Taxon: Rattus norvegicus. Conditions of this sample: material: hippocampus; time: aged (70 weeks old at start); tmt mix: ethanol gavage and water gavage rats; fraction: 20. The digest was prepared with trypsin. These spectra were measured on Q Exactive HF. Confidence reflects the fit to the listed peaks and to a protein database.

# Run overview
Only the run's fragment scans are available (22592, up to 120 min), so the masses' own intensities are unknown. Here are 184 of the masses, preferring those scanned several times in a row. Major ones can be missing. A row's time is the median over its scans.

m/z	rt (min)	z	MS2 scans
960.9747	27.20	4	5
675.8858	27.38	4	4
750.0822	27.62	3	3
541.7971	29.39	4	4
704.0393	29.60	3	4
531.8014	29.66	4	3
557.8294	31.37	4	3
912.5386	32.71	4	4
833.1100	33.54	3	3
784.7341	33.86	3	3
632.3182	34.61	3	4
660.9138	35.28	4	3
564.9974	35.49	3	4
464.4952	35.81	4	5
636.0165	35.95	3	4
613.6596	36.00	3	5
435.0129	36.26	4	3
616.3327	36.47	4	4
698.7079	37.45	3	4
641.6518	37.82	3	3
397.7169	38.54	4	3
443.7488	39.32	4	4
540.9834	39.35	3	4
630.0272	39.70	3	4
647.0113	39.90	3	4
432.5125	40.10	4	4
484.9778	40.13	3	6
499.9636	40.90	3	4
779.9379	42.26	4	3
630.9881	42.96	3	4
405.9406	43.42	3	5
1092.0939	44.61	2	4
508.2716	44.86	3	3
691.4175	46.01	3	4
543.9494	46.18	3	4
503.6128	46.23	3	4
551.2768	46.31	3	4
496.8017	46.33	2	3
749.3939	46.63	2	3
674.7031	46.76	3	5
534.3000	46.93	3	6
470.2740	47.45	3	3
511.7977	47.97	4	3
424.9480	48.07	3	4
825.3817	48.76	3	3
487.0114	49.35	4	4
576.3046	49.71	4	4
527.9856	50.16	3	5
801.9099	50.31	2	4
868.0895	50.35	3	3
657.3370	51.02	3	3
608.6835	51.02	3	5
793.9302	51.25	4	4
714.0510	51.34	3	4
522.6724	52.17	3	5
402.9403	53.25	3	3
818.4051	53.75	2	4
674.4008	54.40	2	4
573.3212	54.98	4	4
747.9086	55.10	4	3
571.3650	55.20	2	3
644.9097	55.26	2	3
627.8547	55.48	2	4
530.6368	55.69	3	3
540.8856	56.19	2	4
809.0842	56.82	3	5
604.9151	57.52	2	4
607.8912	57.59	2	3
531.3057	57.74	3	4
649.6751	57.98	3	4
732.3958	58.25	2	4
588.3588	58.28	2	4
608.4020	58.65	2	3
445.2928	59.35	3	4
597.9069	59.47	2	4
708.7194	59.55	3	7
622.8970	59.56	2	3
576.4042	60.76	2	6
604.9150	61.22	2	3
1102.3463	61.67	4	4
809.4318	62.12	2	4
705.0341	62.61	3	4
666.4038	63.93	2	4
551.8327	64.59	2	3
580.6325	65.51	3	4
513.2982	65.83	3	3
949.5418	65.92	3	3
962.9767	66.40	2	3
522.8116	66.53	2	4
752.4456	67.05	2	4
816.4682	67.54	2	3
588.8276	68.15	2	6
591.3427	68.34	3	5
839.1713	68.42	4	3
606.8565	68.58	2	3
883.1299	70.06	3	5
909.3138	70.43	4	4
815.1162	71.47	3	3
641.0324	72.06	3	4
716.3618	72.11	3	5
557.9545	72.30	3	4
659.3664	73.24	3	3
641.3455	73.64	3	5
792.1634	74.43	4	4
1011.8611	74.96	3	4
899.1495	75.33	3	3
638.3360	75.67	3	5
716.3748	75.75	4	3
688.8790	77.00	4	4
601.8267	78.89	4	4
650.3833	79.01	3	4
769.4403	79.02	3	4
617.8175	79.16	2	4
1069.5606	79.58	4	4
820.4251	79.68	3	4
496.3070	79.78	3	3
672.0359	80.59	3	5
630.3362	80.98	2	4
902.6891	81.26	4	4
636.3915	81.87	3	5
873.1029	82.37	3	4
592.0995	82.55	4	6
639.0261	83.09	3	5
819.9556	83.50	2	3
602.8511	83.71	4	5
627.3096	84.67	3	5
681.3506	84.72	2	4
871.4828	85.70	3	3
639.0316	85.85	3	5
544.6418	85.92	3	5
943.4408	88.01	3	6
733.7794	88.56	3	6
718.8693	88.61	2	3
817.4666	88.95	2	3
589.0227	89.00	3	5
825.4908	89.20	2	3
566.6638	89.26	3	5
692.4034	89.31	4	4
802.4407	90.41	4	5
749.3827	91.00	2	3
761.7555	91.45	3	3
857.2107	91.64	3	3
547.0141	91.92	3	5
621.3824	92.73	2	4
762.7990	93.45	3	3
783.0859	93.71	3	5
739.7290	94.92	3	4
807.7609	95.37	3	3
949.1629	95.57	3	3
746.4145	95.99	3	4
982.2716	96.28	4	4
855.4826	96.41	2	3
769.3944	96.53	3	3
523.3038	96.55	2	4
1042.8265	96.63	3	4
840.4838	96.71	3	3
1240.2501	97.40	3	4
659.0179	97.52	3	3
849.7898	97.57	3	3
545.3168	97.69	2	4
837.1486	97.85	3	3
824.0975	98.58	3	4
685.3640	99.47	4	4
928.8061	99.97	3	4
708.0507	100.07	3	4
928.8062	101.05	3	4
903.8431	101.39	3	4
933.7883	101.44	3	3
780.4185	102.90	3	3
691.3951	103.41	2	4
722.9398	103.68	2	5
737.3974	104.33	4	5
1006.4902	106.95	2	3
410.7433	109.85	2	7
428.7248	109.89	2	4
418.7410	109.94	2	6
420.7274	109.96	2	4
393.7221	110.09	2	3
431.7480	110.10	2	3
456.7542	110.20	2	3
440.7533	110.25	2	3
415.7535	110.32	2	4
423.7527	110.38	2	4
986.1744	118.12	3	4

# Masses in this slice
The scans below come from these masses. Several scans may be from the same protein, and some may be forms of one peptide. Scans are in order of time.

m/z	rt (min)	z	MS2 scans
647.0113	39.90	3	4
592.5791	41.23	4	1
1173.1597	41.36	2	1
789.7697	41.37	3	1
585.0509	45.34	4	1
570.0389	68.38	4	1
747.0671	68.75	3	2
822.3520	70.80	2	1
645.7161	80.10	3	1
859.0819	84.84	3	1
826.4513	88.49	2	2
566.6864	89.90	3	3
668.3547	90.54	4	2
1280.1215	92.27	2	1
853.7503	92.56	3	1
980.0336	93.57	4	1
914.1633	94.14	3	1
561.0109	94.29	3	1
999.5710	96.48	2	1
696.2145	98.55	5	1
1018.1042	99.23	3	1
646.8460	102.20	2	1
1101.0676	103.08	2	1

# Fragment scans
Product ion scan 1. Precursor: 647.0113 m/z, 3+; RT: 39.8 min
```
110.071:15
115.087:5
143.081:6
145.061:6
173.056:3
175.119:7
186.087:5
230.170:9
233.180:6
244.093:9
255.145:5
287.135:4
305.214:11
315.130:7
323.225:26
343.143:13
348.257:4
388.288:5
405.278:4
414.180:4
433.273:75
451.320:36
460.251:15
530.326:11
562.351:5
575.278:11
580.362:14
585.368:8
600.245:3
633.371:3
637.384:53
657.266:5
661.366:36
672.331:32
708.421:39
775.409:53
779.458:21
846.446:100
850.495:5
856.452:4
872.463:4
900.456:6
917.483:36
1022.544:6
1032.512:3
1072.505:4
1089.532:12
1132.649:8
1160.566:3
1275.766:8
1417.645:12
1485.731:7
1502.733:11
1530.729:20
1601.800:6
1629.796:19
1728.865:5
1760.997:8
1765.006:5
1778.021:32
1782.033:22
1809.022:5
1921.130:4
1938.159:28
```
Peak assignments:
y1: 451.32
y2: 580.36
y3: 637.38
y4: 708.42
y5: 779.46
y6: 850.50
y8: 1022.54
b1: 433.27
b2: 530.33
b3: 661.37
b4: 775.41
b5: 846.45
b6: 917.48
b7: 1032.51
b8: 1089.53
b9: 1160.57
y2-18: 562.35
b6-17: 900.46
b8-17: 1072.51
a1: 405.28
a3: 633.37
AA-28 internal: 115.09
AA internal: 143.08
DG-28 internal: 145.06
DG internal: 173.06
NA internal: 186.09
ADG internal: 244.09
AADG internal: 315.13
PMN internal: 343.14
PMNA internal: 414.18
PMNAAD internal: 600.25
whole tag: 305.21
Leading candidate: (tmtpro)-QPMNAADGAAAGEK(tmtpro), probability 99%

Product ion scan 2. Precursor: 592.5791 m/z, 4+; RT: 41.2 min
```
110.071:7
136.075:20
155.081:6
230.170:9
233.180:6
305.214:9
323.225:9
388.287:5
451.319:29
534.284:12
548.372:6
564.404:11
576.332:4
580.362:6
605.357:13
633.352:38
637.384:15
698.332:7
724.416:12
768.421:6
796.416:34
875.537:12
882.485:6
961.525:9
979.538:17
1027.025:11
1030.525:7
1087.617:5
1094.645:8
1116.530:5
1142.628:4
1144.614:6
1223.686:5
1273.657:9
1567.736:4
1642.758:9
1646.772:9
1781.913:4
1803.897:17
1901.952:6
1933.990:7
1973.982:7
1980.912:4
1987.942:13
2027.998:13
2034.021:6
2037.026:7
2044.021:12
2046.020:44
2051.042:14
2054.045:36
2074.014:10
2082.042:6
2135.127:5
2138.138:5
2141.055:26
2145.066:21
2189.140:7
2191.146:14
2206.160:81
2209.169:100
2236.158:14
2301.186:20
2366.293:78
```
Peak assignments:
y1: 451.32
y2: 564.40
y7: 1144.61
y8: 1273.66
b4: 1094.65
b5: 1223.69
b10: 1803.90
whole tag: 305.21
Leading candidate: (tmtpro)-NQK(tmtpro)DEVNETDLK(tmtpro) with a sodium ion in place of a proton (+21.982 Da) (unlocalised), probability 40%

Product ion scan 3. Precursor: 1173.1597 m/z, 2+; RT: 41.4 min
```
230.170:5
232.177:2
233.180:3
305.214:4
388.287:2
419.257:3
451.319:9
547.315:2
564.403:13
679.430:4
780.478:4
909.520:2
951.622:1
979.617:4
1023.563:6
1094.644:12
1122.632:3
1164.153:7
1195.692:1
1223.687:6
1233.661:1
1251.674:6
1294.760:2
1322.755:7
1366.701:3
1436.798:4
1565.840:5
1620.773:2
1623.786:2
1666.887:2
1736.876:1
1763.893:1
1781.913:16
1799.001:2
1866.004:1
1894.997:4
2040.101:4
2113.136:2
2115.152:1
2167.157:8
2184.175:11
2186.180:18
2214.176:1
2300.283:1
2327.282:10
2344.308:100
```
Peak assignments:
y1: 451.32
y2: 564.40
y3: 679.43
y4: 780.48
y5: 909.52
y6: 1023.56
y7: 1122.63
y8: 1251.67
y9: 1366.70
y10: 1799.00
b1: 419.26
b2: 547.32
b3: 979.62
b4: 1094.64
b5: 1223.69
b6: 1322.76
b7: 1436.80
b8: 1565.84
b9: 1666.89
b10: 1781.91
b11: 1895.00
y8-18: 1233.66
b10-18: 1763.89
a3: 951.62
a5: 1195.69
a6: 1294.76
p-18^2: 1164.15
whole tag: 305.21
Leading candidate: (tmtpro)-NQK(tmtpro)DEVNETDLK(tmtpro), probability 99%

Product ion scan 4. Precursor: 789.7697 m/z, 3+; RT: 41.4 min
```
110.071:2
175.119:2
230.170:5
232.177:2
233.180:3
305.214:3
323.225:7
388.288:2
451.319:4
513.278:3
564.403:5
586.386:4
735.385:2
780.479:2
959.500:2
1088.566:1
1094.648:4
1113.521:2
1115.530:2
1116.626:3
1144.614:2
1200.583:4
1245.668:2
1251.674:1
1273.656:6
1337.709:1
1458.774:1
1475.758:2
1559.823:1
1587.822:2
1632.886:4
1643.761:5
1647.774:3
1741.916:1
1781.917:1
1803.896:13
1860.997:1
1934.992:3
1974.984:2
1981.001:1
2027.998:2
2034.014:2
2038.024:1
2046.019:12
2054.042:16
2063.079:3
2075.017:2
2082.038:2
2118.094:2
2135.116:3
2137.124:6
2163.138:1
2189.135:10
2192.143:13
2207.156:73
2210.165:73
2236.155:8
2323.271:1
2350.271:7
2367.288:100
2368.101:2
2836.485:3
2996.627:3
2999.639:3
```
Peak assignments:
y1: 451.32
y2: 564.40
y4: 780.48
y8: 1273.66
b4: 1094.65
b5: 1245.67
b7: 1458.77
b8: 1587.82
b10: 1803.90
a8: 1559.82
p: 2367.29
whole tag: 305.21
Leading candidate: (tmtpro)-NQK(tmtpro)DEVNETDLK(tmtpro) with a sodium ion in place of a proton (+21.982 Da) (unlocalised), probability 40%

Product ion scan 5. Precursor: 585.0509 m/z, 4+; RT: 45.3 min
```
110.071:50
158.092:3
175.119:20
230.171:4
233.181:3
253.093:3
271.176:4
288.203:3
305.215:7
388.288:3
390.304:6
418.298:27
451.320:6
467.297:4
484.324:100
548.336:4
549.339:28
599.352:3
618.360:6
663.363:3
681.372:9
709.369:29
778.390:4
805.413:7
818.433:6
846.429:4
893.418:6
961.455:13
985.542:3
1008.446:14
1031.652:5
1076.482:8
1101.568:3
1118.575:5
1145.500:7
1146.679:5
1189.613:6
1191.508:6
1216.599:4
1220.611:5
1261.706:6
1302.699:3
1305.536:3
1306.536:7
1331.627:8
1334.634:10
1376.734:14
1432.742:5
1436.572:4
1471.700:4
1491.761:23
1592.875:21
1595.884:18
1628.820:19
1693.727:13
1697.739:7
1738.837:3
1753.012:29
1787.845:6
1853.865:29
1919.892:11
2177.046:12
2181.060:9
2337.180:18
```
Peak assignments:
y1: 175.12
y2: 288.20
y4: 484.32
y5: 599.35
y6: 1031.65
y7: 1146.68
y8: 1261.71
y9: 1376.73
y10: 1491.76
y11: 1628.82
y13: 1919.89
b1: 418.30
b2: 549.34
b3: 709.37
b4: 846.43
b5: 961.46
b6: 1076.48
b7: 1191.51
b8: 1306.54
b9: 1738.84
b10: 1853.87
y1-17: 158.09
y2-17: 271.18
y4-17: 467.30
a1: 390.30
a3: 681.37
a4: 818.43
p: 2337.18
HD internal: 253.09
DK(tmtpro) internal: 548.34
DDK(tmtpro) internal: 663.36
DDDK(tmtpro) internal: 778.39
imm H: 110.07
whole tag: 305.22
Leading candidate: (tmtpro)-IMC(cam)HDDDDK(tmtpro)DPVLR, probability 99%
Probable second peptide in the scan: (tmtpro)-NRDDALEAIK(tmtpro) (3+, m/z 585.01): y1 451.32, b4 805.41, b7 1118.58, b8 1189.61, b9 1302.70

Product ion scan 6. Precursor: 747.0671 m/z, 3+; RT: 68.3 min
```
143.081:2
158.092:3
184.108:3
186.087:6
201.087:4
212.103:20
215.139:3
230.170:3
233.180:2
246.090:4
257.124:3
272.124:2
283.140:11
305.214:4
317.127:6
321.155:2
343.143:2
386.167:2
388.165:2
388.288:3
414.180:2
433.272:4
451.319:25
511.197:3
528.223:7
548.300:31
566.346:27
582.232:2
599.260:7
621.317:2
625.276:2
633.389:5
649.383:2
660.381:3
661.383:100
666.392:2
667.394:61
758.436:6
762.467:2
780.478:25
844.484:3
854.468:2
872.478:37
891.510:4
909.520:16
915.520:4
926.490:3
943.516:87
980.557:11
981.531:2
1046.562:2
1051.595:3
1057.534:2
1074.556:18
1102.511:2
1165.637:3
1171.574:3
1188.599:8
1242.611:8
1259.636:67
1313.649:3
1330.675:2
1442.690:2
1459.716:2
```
Peak assignments:
y1: 451.32
y2: 566.35
y3: 667.39
y4: 780.48
y5: 909.52
y6: 980.56
y7: 1051.60
y8: 1165.64
b1: 433.27
b2: 548.30
b3: 661.38
b4: 758.44
b5: 872.48
b6: 943.52
b7: 1074.56
b8: 1188.60
b9: 1259.64
b10: 1330.68
b11: 1459.72
y3-18: 649.38
y4-18: 762.47
y5-18: 891.51
b5-18: 854.47
b6-17: 926.49
b7-17: 1057.53
b8-17: 1171.57
b9-17: 1242.61
b10-17: 1313.65
b11-17: 1442.69
a3: 633.39
a5: 844.48
a6: 915.52
a7: 1046.56
AA internal: 143.08
NA-28 internal: 158.09
PN-28 internal: 184.11
NA internal: 186.09
AE internal: 201.09
PN internal: 212.10
IT internal: 215.14
MN internal: 246.09
NAA internal: 257.12
AAE internal: 272.12
PNA internal: 283.14
NAM internal: 317.13
NAAE internal: 386.17
AMNA internal: 388.17
PNAM internal: 414.18
PNAMN internal: 528.22
PNAMNA internal: 599.26
whole tag: 305.21
Leading candidate: (tmtpro)-QDLPNAMNAAEITDK(tmtpro), probability 99%

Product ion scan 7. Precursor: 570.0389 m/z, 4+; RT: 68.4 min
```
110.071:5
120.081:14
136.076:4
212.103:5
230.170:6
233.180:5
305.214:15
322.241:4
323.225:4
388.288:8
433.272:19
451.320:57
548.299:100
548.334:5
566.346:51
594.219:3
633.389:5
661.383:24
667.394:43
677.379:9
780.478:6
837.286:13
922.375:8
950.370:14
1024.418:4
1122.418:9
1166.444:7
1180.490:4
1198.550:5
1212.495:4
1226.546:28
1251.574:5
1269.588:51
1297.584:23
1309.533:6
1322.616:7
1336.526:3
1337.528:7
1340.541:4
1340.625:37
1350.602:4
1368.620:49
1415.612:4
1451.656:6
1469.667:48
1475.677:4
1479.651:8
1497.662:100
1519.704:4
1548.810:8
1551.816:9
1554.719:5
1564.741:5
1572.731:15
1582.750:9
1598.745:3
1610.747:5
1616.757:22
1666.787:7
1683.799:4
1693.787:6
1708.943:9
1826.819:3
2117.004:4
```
Peak assignments: no assignments
Leading candidate: not identified

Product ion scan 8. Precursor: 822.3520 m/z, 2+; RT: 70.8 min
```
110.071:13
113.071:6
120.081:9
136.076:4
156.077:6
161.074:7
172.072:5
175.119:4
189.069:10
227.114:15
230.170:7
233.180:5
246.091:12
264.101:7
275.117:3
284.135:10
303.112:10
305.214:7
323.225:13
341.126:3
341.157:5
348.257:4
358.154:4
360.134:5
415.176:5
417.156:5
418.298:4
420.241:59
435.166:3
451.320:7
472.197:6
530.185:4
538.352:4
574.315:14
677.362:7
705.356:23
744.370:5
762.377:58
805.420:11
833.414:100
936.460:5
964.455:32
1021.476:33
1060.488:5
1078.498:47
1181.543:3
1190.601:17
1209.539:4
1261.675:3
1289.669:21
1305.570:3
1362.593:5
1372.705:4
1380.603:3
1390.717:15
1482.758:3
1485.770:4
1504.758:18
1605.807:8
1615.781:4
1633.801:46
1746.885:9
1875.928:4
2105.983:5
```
Peak assignments:
y3: 264.10
y6: 435.17
b1: 420.24
b3: 574.32
b4: 705.36
b5: 762.38
b6: 833.41
b7: 964.46
b8: 1021.48
b9: 1078.50
b10: 1209.54
b13: 1380.60
y3-18: 246.09
y4-18: 303.11
b5-18: 744.37
b9-18: 1060.49
b12-18: 1305.57
b13-18: 1362.59
a4: 677.36
a6: 805.42
a7: 936.46
a10: 1181.54
GM-28 internal: 161.07
GGG internal: 172.07
GM internal: 189.07
whole tag: 305.21
Leading candidate: (tmtpro)-DPGMGAMGGMGGGMGG, probability 99%

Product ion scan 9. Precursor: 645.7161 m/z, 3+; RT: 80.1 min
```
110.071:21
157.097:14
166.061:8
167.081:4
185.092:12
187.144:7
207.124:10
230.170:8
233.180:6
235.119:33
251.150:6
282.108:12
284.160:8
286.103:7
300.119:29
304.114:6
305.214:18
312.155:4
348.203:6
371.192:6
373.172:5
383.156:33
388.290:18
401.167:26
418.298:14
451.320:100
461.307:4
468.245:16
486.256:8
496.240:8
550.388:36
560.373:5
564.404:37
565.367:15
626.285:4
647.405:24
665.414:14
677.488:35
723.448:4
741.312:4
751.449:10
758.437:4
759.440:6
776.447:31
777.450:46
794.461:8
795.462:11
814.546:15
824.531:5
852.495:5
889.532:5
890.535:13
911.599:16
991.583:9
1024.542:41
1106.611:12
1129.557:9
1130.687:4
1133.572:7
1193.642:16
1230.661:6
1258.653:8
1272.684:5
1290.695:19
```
Peak assignments:
y1: 451.32
y2: 564.40
y3: 677.49
y4: 814.55
y5: 911.60
b1: 418.30
b2: 565.37
b3: 751.45
b4: 852.50
b6: 1024.54
b8: 1258.65
a3: 723.45
a8: 1230.66
PHL internal: 348.20
imm H: 110.07
whole tag: 305.21
Leading candidate: (tmtpro)-LFWTGDPHLIK(tmtpro), probability 99%

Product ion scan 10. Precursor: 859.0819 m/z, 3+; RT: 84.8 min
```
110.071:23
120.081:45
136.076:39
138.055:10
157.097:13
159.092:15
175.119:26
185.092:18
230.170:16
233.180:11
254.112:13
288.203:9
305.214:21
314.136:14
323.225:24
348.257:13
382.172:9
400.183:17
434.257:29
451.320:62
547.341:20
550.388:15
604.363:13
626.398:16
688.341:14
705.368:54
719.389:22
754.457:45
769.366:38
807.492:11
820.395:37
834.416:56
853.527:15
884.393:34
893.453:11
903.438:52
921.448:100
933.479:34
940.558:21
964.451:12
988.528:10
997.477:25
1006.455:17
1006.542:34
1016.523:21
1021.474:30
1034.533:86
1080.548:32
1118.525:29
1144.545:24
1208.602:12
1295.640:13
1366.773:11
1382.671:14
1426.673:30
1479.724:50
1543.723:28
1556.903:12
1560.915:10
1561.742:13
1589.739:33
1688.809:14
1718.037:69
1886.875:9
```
Peak assignments:
y1: 451.32
y2: 550.39
y4: 807.49
b5: 1006.46
imm F: 120.08
imm Y: 136.08
imm W: 159.09
whole tag: 305.21
Leading candidate: (tmtpro)-DM(ox)EYFFGENWEEQVK(tmtpro), probability 90%

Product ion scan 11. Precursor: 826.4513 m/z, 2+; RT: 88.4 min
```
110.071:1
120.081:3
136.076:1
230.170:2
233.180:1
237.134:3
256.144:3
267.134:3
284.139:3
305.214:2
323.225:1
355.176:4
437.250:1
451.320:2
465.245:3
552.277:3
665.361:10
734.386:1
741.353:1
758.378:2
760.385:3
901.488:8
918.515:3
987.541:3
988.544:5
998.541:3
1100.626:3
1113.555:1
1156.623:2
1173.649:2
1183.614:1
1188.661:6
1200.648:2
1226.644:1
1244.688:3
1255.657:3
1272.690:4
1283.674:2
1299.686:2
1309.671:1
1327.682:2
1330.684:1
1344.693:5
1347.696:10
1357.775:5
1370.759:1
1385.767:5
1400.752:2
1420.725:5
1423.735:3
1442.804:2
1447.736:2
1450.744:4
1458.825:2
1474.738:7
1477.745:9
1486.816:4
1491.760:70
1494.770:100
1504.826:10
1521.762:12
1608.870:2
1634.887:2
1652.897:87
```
Peak assignments: no assignments
Leading candidate: unknown

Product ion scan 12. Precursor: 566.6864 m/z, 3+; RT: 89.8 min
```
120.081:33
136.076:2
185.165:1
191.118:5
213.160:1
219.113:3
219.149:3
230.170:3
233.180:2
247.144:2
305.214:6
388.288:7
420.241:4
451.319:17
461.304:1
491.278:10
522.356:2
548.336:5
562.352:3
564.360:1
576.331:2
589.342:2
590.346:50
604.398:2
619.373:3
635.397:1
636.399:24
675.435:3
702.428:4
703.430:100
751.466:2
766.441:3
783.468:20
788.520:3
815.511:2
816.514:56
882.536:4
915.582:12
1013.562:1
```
Peak assignments:
y1: 451.32
y3: 636.40
y4: 783.47
y5: 882.54
b1: 420.24
b2: 491.28
b3: 590.35
b4: 703.43
b5: 816.51
b6: 915.58
y2-17: 548.34
y3-17: 619.37
y4-17: 766.44
a3: 562.35
a4: 675.44
a5: 788.52
VL-28 internal: 185.17
FA-28 internal: 191.12
VL internal: 213.16
FA internal: 219.11
VF-28 internal: 219.15
VF internal: 247.14
imm F: 120.08
whole tag: 305.21
Leading candidate: (tmtpro)-DAVLLVFANK(tmtpro), probability 99%

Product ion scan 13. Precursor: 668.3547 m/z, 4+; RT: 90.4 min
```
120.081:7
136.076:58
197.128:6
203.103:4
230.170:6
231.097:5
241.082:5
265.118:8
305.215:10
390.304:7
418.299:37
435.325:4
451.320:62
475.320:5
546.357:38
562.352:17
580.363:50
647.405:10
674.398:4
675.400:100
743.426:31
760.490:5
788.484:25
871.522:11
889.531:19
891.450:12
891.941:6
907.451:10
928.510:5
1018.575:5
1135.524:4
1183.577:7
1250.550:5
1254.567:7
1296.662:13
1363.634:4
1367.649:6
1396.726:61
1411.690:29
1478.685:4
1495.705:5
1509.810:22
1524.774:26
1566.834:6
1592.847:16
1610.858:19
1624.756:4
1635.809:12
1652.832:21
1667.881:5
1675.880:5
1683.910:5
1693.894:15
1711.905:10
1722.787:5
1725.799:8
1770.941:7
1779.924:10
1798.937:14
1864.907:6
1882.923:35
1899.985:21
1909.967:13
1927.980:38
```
Peak assignments:
y1: 451.32
y2: 580.36
y3: 743.43
y9: 1411.69
y10: 1524.77
y11: 1652.83
y13: 1882.92
b1: 418.30
b2: 546.36
b3: 675.40
b4: 788.48
b5: 889.53
b6: 1018.58
b9: 1396.73
b10: 1509.81
b11: 1610.86
b12: 1711.91
b13: 1798.94
b14: 1927.98
y2-18: 562.35
y11-17: 1635.81
y13-18: 1864.91
b5-18: 871.52
b11-18: 1592.85
b12-18: 1693.89
b14-18: 1909.97
a1: 390.30
a3: 647.41
a4: 760.49
a12: 1683.91
a13: 1770.94
a14: 1899.99
TT internal: 203.10
TE internal: 231.10
imm Y: 136.08
whole tag: 305.22
Leading candidate: (tmtpro)-IQEITEQLDITTSEYEK(tmtpro) with a sodium ion in place of a proton (+21.982 Da) (unlocalised), probability 90%

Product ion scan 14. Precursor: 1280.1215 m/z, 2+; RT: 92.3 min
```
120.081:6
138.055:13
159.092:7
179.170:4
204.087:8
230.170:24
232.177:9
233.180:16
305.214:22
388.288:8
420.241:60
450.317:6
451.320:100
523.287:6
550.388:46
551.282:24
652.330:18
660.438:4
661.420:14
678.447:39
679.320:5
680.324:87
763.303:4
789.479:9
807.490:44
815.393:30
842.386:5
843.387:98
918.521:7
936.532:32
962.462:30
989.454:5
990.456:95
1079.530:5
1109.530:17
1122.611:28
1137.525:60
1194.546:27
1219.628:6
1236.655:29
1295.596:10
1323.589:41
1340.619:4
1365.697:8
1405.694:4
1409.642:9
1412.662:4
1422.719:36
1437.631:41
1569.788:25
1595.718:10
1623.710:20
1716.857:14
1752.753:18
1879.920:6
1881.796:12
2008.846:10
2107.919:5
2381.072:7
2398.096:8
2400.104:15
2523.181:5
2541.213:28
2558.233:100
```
Compared with scan 10, the neutral mass is about 16.00 Da lighter. The peaks in common include scan 10's y1, y2 and y4. Shifted by that mass: scan 10's b5 to 990.46.
Peak assignments:
y1: 451.32
y2: 550.39
y3: 678.45
y4: 807.49
y5: 936.53
y6: 1122.61
y7: 1236.66
y8: 1365.70
y9: 1422.72
y10: 1569.79
y11: 1716.86
y12: 1879.92
b1: 420.24
b2: 551.28
b3: 680.32
b4: 843.39
b5: 990.46
b6: 1137.53
b7: 1194.55
b8: 1323.59
b9: 1437.63
b10: 1623.71
b11: 1752.75
b12: 1881.80
y3-18: 660.44
y3-17: 661.42
y4-18: 789.48
y5-18: 918.52
y7-17: 1219.63
y9-17: 1405.69
a2: 523.29
a3: 652.33
a4: 815.39
a5: 962.46
a6: 1109.53
a8: 1295.60
a9: 1409.64
a10: 1595.72
imm F: 120.08
imm W: 159.09
whole tag: 305.21
Leading candidate: (tmtpro)-DMEYFFGENWEEQVK(tmtpro), probability 99%

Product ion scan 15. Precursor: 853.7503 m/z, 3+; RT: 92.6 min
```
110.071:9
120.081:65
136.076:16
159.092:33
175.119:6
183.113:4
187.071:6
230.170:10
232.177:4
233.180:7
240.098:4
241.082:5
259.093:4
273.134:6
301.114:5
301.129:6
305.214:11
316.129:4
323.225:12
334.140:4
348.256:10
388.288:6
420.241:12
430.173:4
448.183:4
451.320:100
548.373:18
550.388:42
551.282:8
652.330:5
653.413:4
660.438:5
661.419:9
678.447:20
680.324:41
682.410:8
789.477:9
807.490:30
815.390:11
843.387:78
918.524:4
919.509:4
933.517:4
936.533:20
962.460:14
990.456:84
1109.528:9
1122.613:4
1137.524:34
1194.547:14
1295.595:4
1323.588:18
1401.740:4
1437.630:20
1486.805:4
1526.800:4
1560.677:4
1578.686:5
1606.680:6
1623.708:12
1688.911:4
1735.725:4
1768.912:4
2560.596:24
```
The same neutral mass as scan 14, in a different charge state and at about the same time. Shared peaks include that scan's b9, b10, y1, y2, y3, y4, y5 and y6.
Peak assignments:
y1: 451.32
y2: 550.39
y3: 678.45
y4: 807.49
y5: 936.53
y6: 1122.61
b1: 420.24
b2: 551.28
b3: 680.32
b4: 843.39
b5: 990.46
b6: 1137.52
b7: 1194.55
b8: 1323.59
b9: 1437.63
b10: 1623.71
y3-18: 660.44
y3-17: 661.42
y4-18: 789.48
y5-18: 918.52
y5-17: 919.51
b10-17: 1606.68
b11-17: 1735.73
a3: 652.33
a4: 815.39
a5: 962.46
a6: 1109.53
a8: 1295.60
GE internal: 187.07
EE-18 internal: 241.08
EE internal: 259.09
NW-28 internal: 273.13
GEN internal: 301.11
NW internal: 301.13
WE internal: 316.13
FGE internal: 334.14
ENW internal: 430.17
FGEN internal: 448.18
imm F: 120.08
imm Y: 136.08
imm W: 159.09
whole tag: 305.21
Leading candidate: (tmtpro)-DMEYFFGENWEEQVK(tmtpro), probability 99%

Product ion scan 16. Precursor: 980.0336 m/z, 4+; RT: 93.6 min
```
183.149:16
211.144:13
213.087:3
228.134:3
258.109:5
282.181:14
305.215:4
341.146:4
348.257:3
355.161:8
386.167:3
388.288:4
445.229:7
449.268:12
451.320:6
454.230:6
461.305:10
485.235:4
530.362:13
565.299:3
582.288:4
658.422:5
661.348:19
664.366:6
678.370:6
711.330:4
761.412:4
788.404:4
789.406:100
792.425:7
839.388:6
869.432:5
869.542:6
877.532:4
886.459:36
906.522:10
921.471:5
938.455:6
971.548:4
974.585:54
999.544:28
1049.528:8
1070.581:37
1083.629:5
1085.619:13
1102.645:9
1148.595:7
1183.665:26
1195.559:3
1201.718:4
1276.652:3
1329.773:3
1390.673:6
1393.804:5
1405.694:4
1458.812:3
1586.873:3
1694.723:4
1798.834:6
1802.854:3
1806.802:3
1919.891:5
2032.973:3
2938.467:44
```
Peak assignments:
y4: 445.23
y5: 877.53
y6: 974.59
y7: 1102.65
y8: 1201.72
y9: 1329.77
y10: 1458.81
y11: 1586.87
b2: 449.27
b4: 661.35
b5: 789.41
b6: 886.46
b7: 999.54
b8: 1070.58
b9: 1183.67
b11: 1393.80
y7-17: 1085.62
b6-17: 869.43
a5: 761.41
a7: 971.55
PL-28 internal: 183.15
PL internal: 211.14
PD internal: 213.09
QV internal: 228.13
EQ internal: 258.11
PLA internal: 282.18
PDQ internal: 341.15
PEQ internal: 355.16
QEQ internal: 386.17
DQPL internal: 454.23
EQVQ internal: 485.24
PK(tmtpro) internal: 530.36
PLPEQ internal: 565.30
PEQVQ internal: 582.29
QPK(tmtpro) internal: 658.42
PLPEQV internal: 664.37
PEQVQE internal: 711.33
PK(tmtpro)PLE internal: 869.54
whole tag: 305.22
Leading candidate: (tmtpro)-GSPDQPLALPLPEQVQEQVQEQVQPK(tmtpro)PLES, probability 99%

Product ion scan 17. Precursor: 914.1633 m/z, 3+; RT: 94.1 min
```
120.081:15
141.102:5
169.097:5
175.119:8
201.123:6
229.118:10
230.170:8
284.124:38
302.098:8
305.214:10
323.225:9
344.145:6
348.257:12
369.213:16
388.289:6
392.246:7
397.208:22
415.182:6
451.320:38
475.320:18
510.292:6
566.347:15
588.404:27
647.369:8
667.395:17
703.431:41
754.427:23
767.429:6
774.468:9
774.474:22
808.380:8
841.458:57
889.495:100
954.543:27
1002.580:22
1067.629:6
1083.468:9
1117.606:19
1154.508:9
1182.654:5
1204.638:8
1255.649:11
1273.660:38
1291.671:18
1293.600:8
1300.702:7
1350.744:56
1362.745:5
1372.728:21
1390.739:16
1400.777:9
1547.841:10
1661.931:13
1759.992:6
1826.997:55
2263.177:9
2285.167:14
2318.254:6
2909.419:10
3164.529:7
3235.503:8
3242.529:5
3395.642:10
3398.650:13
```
Peak assignments:
y1: 451.32
y2: 566.35
y3: 667.40
y4: 754.43
y5: 841.46
y6: 954.54
y7: 1067.63
y8: 1182.65
y10: 1350.74
b2: 475.32
b3: 588.40
b4: 703.43
b5: 774.47
b6: 889.50
b7: 1002.58
b8: 1117.61
b9: 1204.64
b10: 1291.67
b11: 1390.74
b10-18: 1273.66
b11-18: 1372.73
a11: 1362.75
PA-28 internal: 141.10
PA internal: 169.10
IS internal: 201.12
LD internal: 229.12
PAD internal: 284.12
DAD internal: 302.10
DLD internal: 344.15
PADI internal: 397.21
LDAD internal: 415.18
PADII internal: 510.29
whole tag: 305.21
Leading candidate: (tmtpro)-GILDADLDSSVPADIISSTDK(tmtpro), probability 99%

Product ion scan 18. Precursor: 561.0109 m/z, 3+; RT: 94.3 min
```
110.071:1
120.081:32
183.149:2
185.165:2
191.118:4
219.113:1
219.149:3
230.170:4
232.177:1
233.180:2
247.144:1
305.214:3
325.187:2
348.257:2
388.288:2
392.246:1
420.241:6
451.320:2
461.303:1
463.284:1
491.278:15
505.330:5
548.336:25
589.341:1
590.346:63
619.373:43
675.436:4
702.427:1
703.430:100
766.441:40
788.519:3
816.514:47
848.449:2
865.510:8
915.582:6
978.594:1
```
Against scan 12, the neutral mass is about 17.03 Da lighter. Shared peaks include scan 12's b1, b2, b3, b4, b5, b6 and y1. Shifted by that mass: scan 12's y3 to 619.37, y4 to 766.44, y5 to 865.51.
Peak assignments:
y1: 451.32
y2: 548.34
y3: 619.37
y4: 766.44
y5: 865.51
y6: 978.59
b1: 420.24
b2: 491.28
b3: 590.35
b4: 703.43
b5: 816.51
b6: 915.58
a1: 392.25
a2: 463.28
a4: 675.44
a5: 788.52
FA-28 internal: 191.12
FA internal: 219.11
VF-28 internal: 219.15
VF internal: 247.14
imm F: 120.08
whole tag: 305.21
Leading candidate: (tmtpro)-DAVLLVFAN(-nh3)K(tmtpro), probability 75%

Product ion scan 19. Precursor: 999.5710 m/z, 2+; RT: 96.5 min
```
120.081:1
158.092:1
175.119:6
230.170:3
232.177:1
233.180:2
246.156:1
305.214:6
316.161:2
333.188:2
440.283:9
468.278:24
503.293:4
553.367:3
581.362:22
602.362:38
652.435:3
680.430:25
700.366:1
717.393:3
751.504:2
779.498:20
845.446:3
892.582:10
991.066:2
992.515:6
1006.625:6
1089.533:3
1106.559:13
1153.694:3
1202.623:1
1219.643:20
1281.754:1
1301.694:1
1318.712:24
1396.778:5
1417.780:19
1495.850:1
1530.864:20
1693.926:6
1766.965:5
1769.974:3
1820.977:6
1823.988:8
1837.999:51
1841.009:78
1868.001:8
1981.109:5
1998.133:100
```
Peak assignments:
y1: 175.12
y2: 246.16
y3: 333.19
y5: 503.29
y6: 602.36
y7: 717.39
y8: 845.45
y9: 992.52
y10: 1106.56
y11: 1219.64
y12: 1318.71
y13: 1417.78
y14: 1530.86
b1: 468.28
b2: 581.36
b3: 680.43
b4: 779.50
b5: 892.58
b6: 1006.63
b7: 1153.69
b8: 1281.75
b9: 1396.78
b10: 1495.85
y1-17: 158.09
y3-17: 316.16
y7-17: 700.37
y10-17: 1089.53
y11-17: 1202.62
y12-17: 1301.69
a1: 440.28
a2: 553.37
a3: 652.44
a4: 751.50
p-17^2: 991.07
p: 1998.13
imm F: 120.08
whole tag: 305.21
Leading candidate: (tmtpro)-YLVVLNFQDVGLSAR, probability 99%

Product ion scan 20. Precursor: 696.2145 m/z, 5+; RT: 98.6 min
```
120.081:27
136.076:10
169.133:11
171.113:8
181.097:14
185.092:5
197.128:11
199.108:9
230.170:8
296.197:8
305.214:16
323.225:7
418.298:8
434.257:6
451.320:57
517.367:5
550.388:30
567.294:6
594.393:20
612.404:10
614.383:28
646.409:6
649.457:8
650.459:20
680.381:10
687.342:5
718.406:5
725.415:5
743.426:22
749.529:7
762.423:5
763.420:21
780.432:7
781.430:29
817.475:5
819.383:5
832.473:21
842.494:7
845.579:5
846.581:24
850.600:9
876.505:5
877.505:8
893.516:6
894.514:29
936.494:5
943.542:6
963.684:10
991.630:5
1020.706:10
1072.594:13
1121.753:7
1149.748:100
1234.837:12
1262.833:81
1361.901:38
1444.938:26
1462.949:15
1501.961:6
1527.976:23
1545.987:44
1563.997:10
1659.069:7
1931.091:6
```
Peak assignments:
y1: 451.32
y2: 614.38
y3: 743.43
y4: 842.49
y5: 943.54
y6: 1072.59
b1: 418.30
b2: 850.60
b3: 963.68
b4: 1020.71
b5: 1149.75
b6: 1262.83
b7: 1361.90
b8: 1462.95
b9: 1564.00
y3-18: 725.42
b8-18: 1444.94
b9-18: 1545.99
b10-18: 1659.07
a5: 1121.75
a6: 1234.84
LG internal: 171.11
PT-18 internal: 181.10
PT internal: 199.11
imm F: 120.08
imm Y: 136.08
whole tag: 305.21
Leading candidate: (tmtpro)-LK(tmtpro)LGEIVTTIPTIGFNVETVEYK(tmtpro), probability 99%

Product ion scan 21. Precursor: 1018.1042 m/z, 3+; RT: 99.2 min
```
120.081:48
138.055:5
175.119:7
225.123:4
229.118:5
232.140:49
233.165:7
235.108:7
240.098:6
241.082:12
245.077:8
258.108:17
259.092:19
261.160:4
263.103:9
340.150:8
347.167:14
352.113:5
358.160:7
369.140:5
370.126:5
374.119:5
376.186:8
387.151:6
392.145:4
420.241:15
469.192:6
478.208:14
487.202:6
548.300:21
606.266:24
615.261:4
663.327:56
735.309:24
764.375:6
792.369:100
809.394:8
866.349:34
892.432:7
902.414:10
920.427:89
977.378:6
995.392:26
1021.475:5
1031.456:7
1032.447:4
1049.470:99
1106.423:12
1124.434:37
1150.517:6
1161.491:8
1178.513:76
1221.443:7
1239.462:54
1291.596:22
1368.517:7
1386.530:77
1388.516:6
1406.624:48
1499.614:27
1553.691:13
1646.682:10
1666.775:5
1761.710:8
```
Peak assignments:
y1: 175.12
y2: 232.14
y3: 347.17
y4: 478.21
y5: 606.27
y6: 735.31
y7: 866.35
y8: 995.39
y9: 1124.43
y10: 1239.46
y11: 1386.53
y12: 1499.61
y13: 1646.68
y14: 1761.71
b1: 420.24
b2: 548.30
b3: 663.33
b4: 792.37
b5: 920.43
b6: 1049.47
b7: 1178.51
b8: 1291.60
b9: 1406.62
b10: 1553.69
b11: 1666.78
y8-18: 977.38
y9-18: 1106.42
y10-18: 1221.44
y11-18: 1368.52
b5-18: 902.41
b6-18: 1031.46
b6-17: 1032.45
b7-17: 1161.49
a4: 764.38
a5: 892.43
a6: 1021.48
a7: 1150.52
LD internal: 229.12
FL-28 internal: 233.17
DF-28 internal: 235.11
EQ-18 internal: 240.10
EE-18 internal: 241.08
DE internal: 245.08
EQ internal: 258.11
EE internal: 259.09
FL internal: 261.16
DF internal: 263.10
ELD-18 internal: 340.15
ELD internal: 358.16
EQE-18 internal: 369.14
DEE internal: 374.12
LDF internal: 376.19
EQE internal: 387.15
FDE internal: 392.15
EELD internal: 487.20
imm F: 120.08
Leading candidate: (tmtpro)-DQDEQEELDFLFDEEMEQMDGR, probability 99%

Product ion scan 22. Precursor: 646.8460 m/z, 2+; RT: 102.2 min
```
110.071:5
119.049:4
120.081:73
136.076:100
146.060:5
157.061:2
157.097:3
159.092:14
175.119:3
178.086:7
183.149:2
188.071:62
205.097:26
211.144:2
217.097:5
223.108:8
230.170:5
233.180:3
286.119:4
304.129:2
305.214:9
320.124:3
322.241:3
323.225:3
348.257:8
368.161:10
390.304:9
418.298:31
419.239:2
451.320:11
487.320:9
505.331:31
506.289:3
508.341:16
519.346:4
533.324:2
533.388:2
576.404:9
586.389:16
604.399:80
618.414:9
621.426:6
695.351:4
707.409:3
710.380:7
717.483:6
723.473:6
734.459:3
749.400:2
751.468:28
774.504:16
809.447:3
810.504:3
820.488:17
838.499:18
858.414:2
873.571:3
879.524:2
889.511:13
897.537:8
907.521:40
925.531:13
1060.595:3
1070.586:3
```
Peak assignments:
y1: 205.10
y2: 368.16
b1: 418.30
b2: 505.33
b3: 604.40
b4: 751.47
b5: 838.50
b6: 925.53
b2-18: 487.32
b3-18: 586.39
b5-18: 820.49
b6-18: 907.52
b7-18: 1070.59
a1: 390.30
a3: 576.40
a4: 723.47
a5: 810.50
a6: 897.54
imm F: 120.08
imm Y: 136.08
imm W: 159.09
whole tag: 305.21
Leading candidate: (tmtpro)-ISVFSSYW, probability 99%

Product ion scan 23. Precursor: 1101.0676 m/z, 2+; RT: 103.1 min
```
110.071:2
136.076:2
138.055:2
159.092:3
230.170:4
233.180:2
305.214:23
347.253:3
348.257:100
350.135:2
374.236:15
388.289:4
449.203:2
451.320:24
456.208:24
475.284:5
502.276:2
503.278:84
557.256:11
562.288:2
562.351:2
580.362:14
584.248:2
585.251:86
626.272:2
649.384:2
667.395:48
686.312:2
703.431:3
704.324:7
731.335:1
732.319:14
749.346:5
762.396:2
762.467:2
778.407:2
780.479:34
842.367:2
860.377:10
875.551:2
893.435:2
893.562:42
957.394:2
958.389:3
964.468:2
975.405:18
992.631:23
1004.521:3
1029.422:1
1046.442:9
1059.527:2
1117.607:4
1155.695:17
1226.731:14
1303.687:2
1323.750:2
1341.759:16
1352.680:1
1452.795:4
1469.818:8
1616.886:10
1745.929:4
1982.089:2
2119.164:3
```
Peak assignments:
y1: 451.32
y2: 580.36
y3: 667.40
y4: 780.48
y5: 893.56
y6: 992.63
y7: 1155.70
y8: 1226.73
y9: 1341.76
y10: 1469.82
y11: 1616.89
y12: 1745.93
b1: 456.21
b2: 585.25
b3: 732.32
b4: 860.38
b5: 975.41
b6: 1046.44
y2-18: 562.35
y3-18: 649.38
y4-18: 762.47
y5-18: 875.55
y9-18: 1323.75
y10-17: 1452.80
b4-18: 842.37
b5-18: 957.39
b6-17: 1029.42
a2: 557.26
a3: 704.32
DAY internal: 350.14
DAYV internal: 449.20
imm Y: 136.08
whole tag: 305.21
Leading candidate: (tmtpro)-C(triox)EFQDAYVLLSEK(tmtpro), probability 90%

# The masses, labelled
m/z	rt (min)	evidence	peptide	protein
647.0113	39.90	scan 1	(tmtpro)-QPMNAADGAAAGEK(tmtpro)	Slc3a2
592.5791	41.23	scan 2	(tmtpro)-NQK(tmtpro)DEVNETDLK(tmtpro) + a sodium ion in place of a proton (+21.982 Da) (site open) (only a guess)	Slc3a2, if the peptide is right
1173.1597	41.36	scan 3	(tmtpro)-NQK(tmtpro)DEVNETDLK(tmtpro)	Slc3a2
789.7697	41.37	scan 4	(tmtpro)-NQK(tmtpro)DEVNETDLK(tmtpro) plus a sodium ion in place of a proton (+21.982 Da), site not determined (only a guess)	Slc3a2, if the peptide is right
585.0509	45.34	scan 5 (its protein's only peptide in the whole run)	(tmtpro)-IMC(cam)HDDDDK(tmtpro)DPVLR	Dennd5a (rests on one peptide)
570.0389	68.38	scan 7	unknown	-
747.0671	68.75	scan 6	(tmtpro)-QDLPNAMNAAEITDK(tmtpro)	Arf1 (or a close relative)
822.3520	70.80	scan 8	(tmtpro)-DPGMGAMGGMGGGMGG	Hspd1
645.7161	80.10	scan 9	(tmtpro)-LFWTGDPHLIK(tmtpro)	Nbas
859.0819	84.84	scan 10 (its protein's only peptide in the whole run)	(tmtpro)-DM(ox)EYFFGENWEEQVK(tmtpro)	Hmox2 (rests on one peptide)
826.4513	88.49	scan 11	unknown	-
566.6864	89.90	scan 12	(tmtpro)-DAVLLVFANK(tmtpro)	Arf1 (or a close relative)
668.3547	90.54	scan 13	(tmtpro)-IQEITEQLDITTSEYEK(tmtpro) with a sodium ion in place of a proton (+21.982 Da) (unlocalised)	Hspd1
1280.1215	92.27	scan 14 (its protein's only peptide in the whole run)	(tmtpro)-DMEYFFGENWEEQVK(tmtpro)	Hmox2 (rests on one peptide)
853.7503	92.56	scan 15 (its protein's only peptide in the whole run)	(tmtpro)-DMEYFFGENWEEQVK(tmtpro)	Hmox2 (rests on one peptide)
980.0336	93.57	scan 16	(tmtpro)-GSPDQPLALPLPEQVQEQVQEQVQPK(tmtpro)PLES	Apoa4
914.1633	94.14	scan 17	(tmtpro)-GILDADLDSSVPADIISSTDK(tmtpro)	Ogdh
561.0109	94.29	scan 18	(tmtpro)-DAVLLVFAN(-nh3)K(tmtpro) (uncertain)	Arf1 (or a close relative), if the peptide is right
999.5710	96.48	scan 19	(tmtpro)-YLVVLNFQDVGLSAR	Slc3a2
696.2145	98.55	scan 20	(tmtpro)-LK(tmtpro)LGEIVTTIPTIGFNVETVEYK(tmtpro)	Arf1 (or a close relative)
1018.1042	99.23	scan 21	(tmtpro)-DQDEQEELDFLFDEEMEQMDGR	Larp1
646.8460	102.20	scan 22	(tmtpro)-ISVFSSYW	Rogdi
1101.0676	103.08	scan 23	(tmtpro)-C(triox)EFQDAYVLLSEK(tmtpro)	Hspd1

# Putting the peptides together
- Scans 1, 3 and 19: 3 peptides of Amino acid transporter heavy chain SLC3A2 (Slc3a2, Q794F9). These scans cover residues 22-35, 160-171 and 457-471 of its 527 residues. Scans 2 and 4 may belong here too.
- Scans 6, 12 and 20: 3 peptides of ADP-ribosylation factor 1 (Arf1, P84079). These scans cover residues 37-59 and 118-142 of its 181 residues. Each could also come from a close relative. Scan 18 may belong here too.
- Scans 8, 13 and 23: 3 peptides of 60 kDa heat shock protein, mitochondrial (Hspd1, P63039). These scans cover residues 237-249, 371-387 and 555-570 of its 573 residues.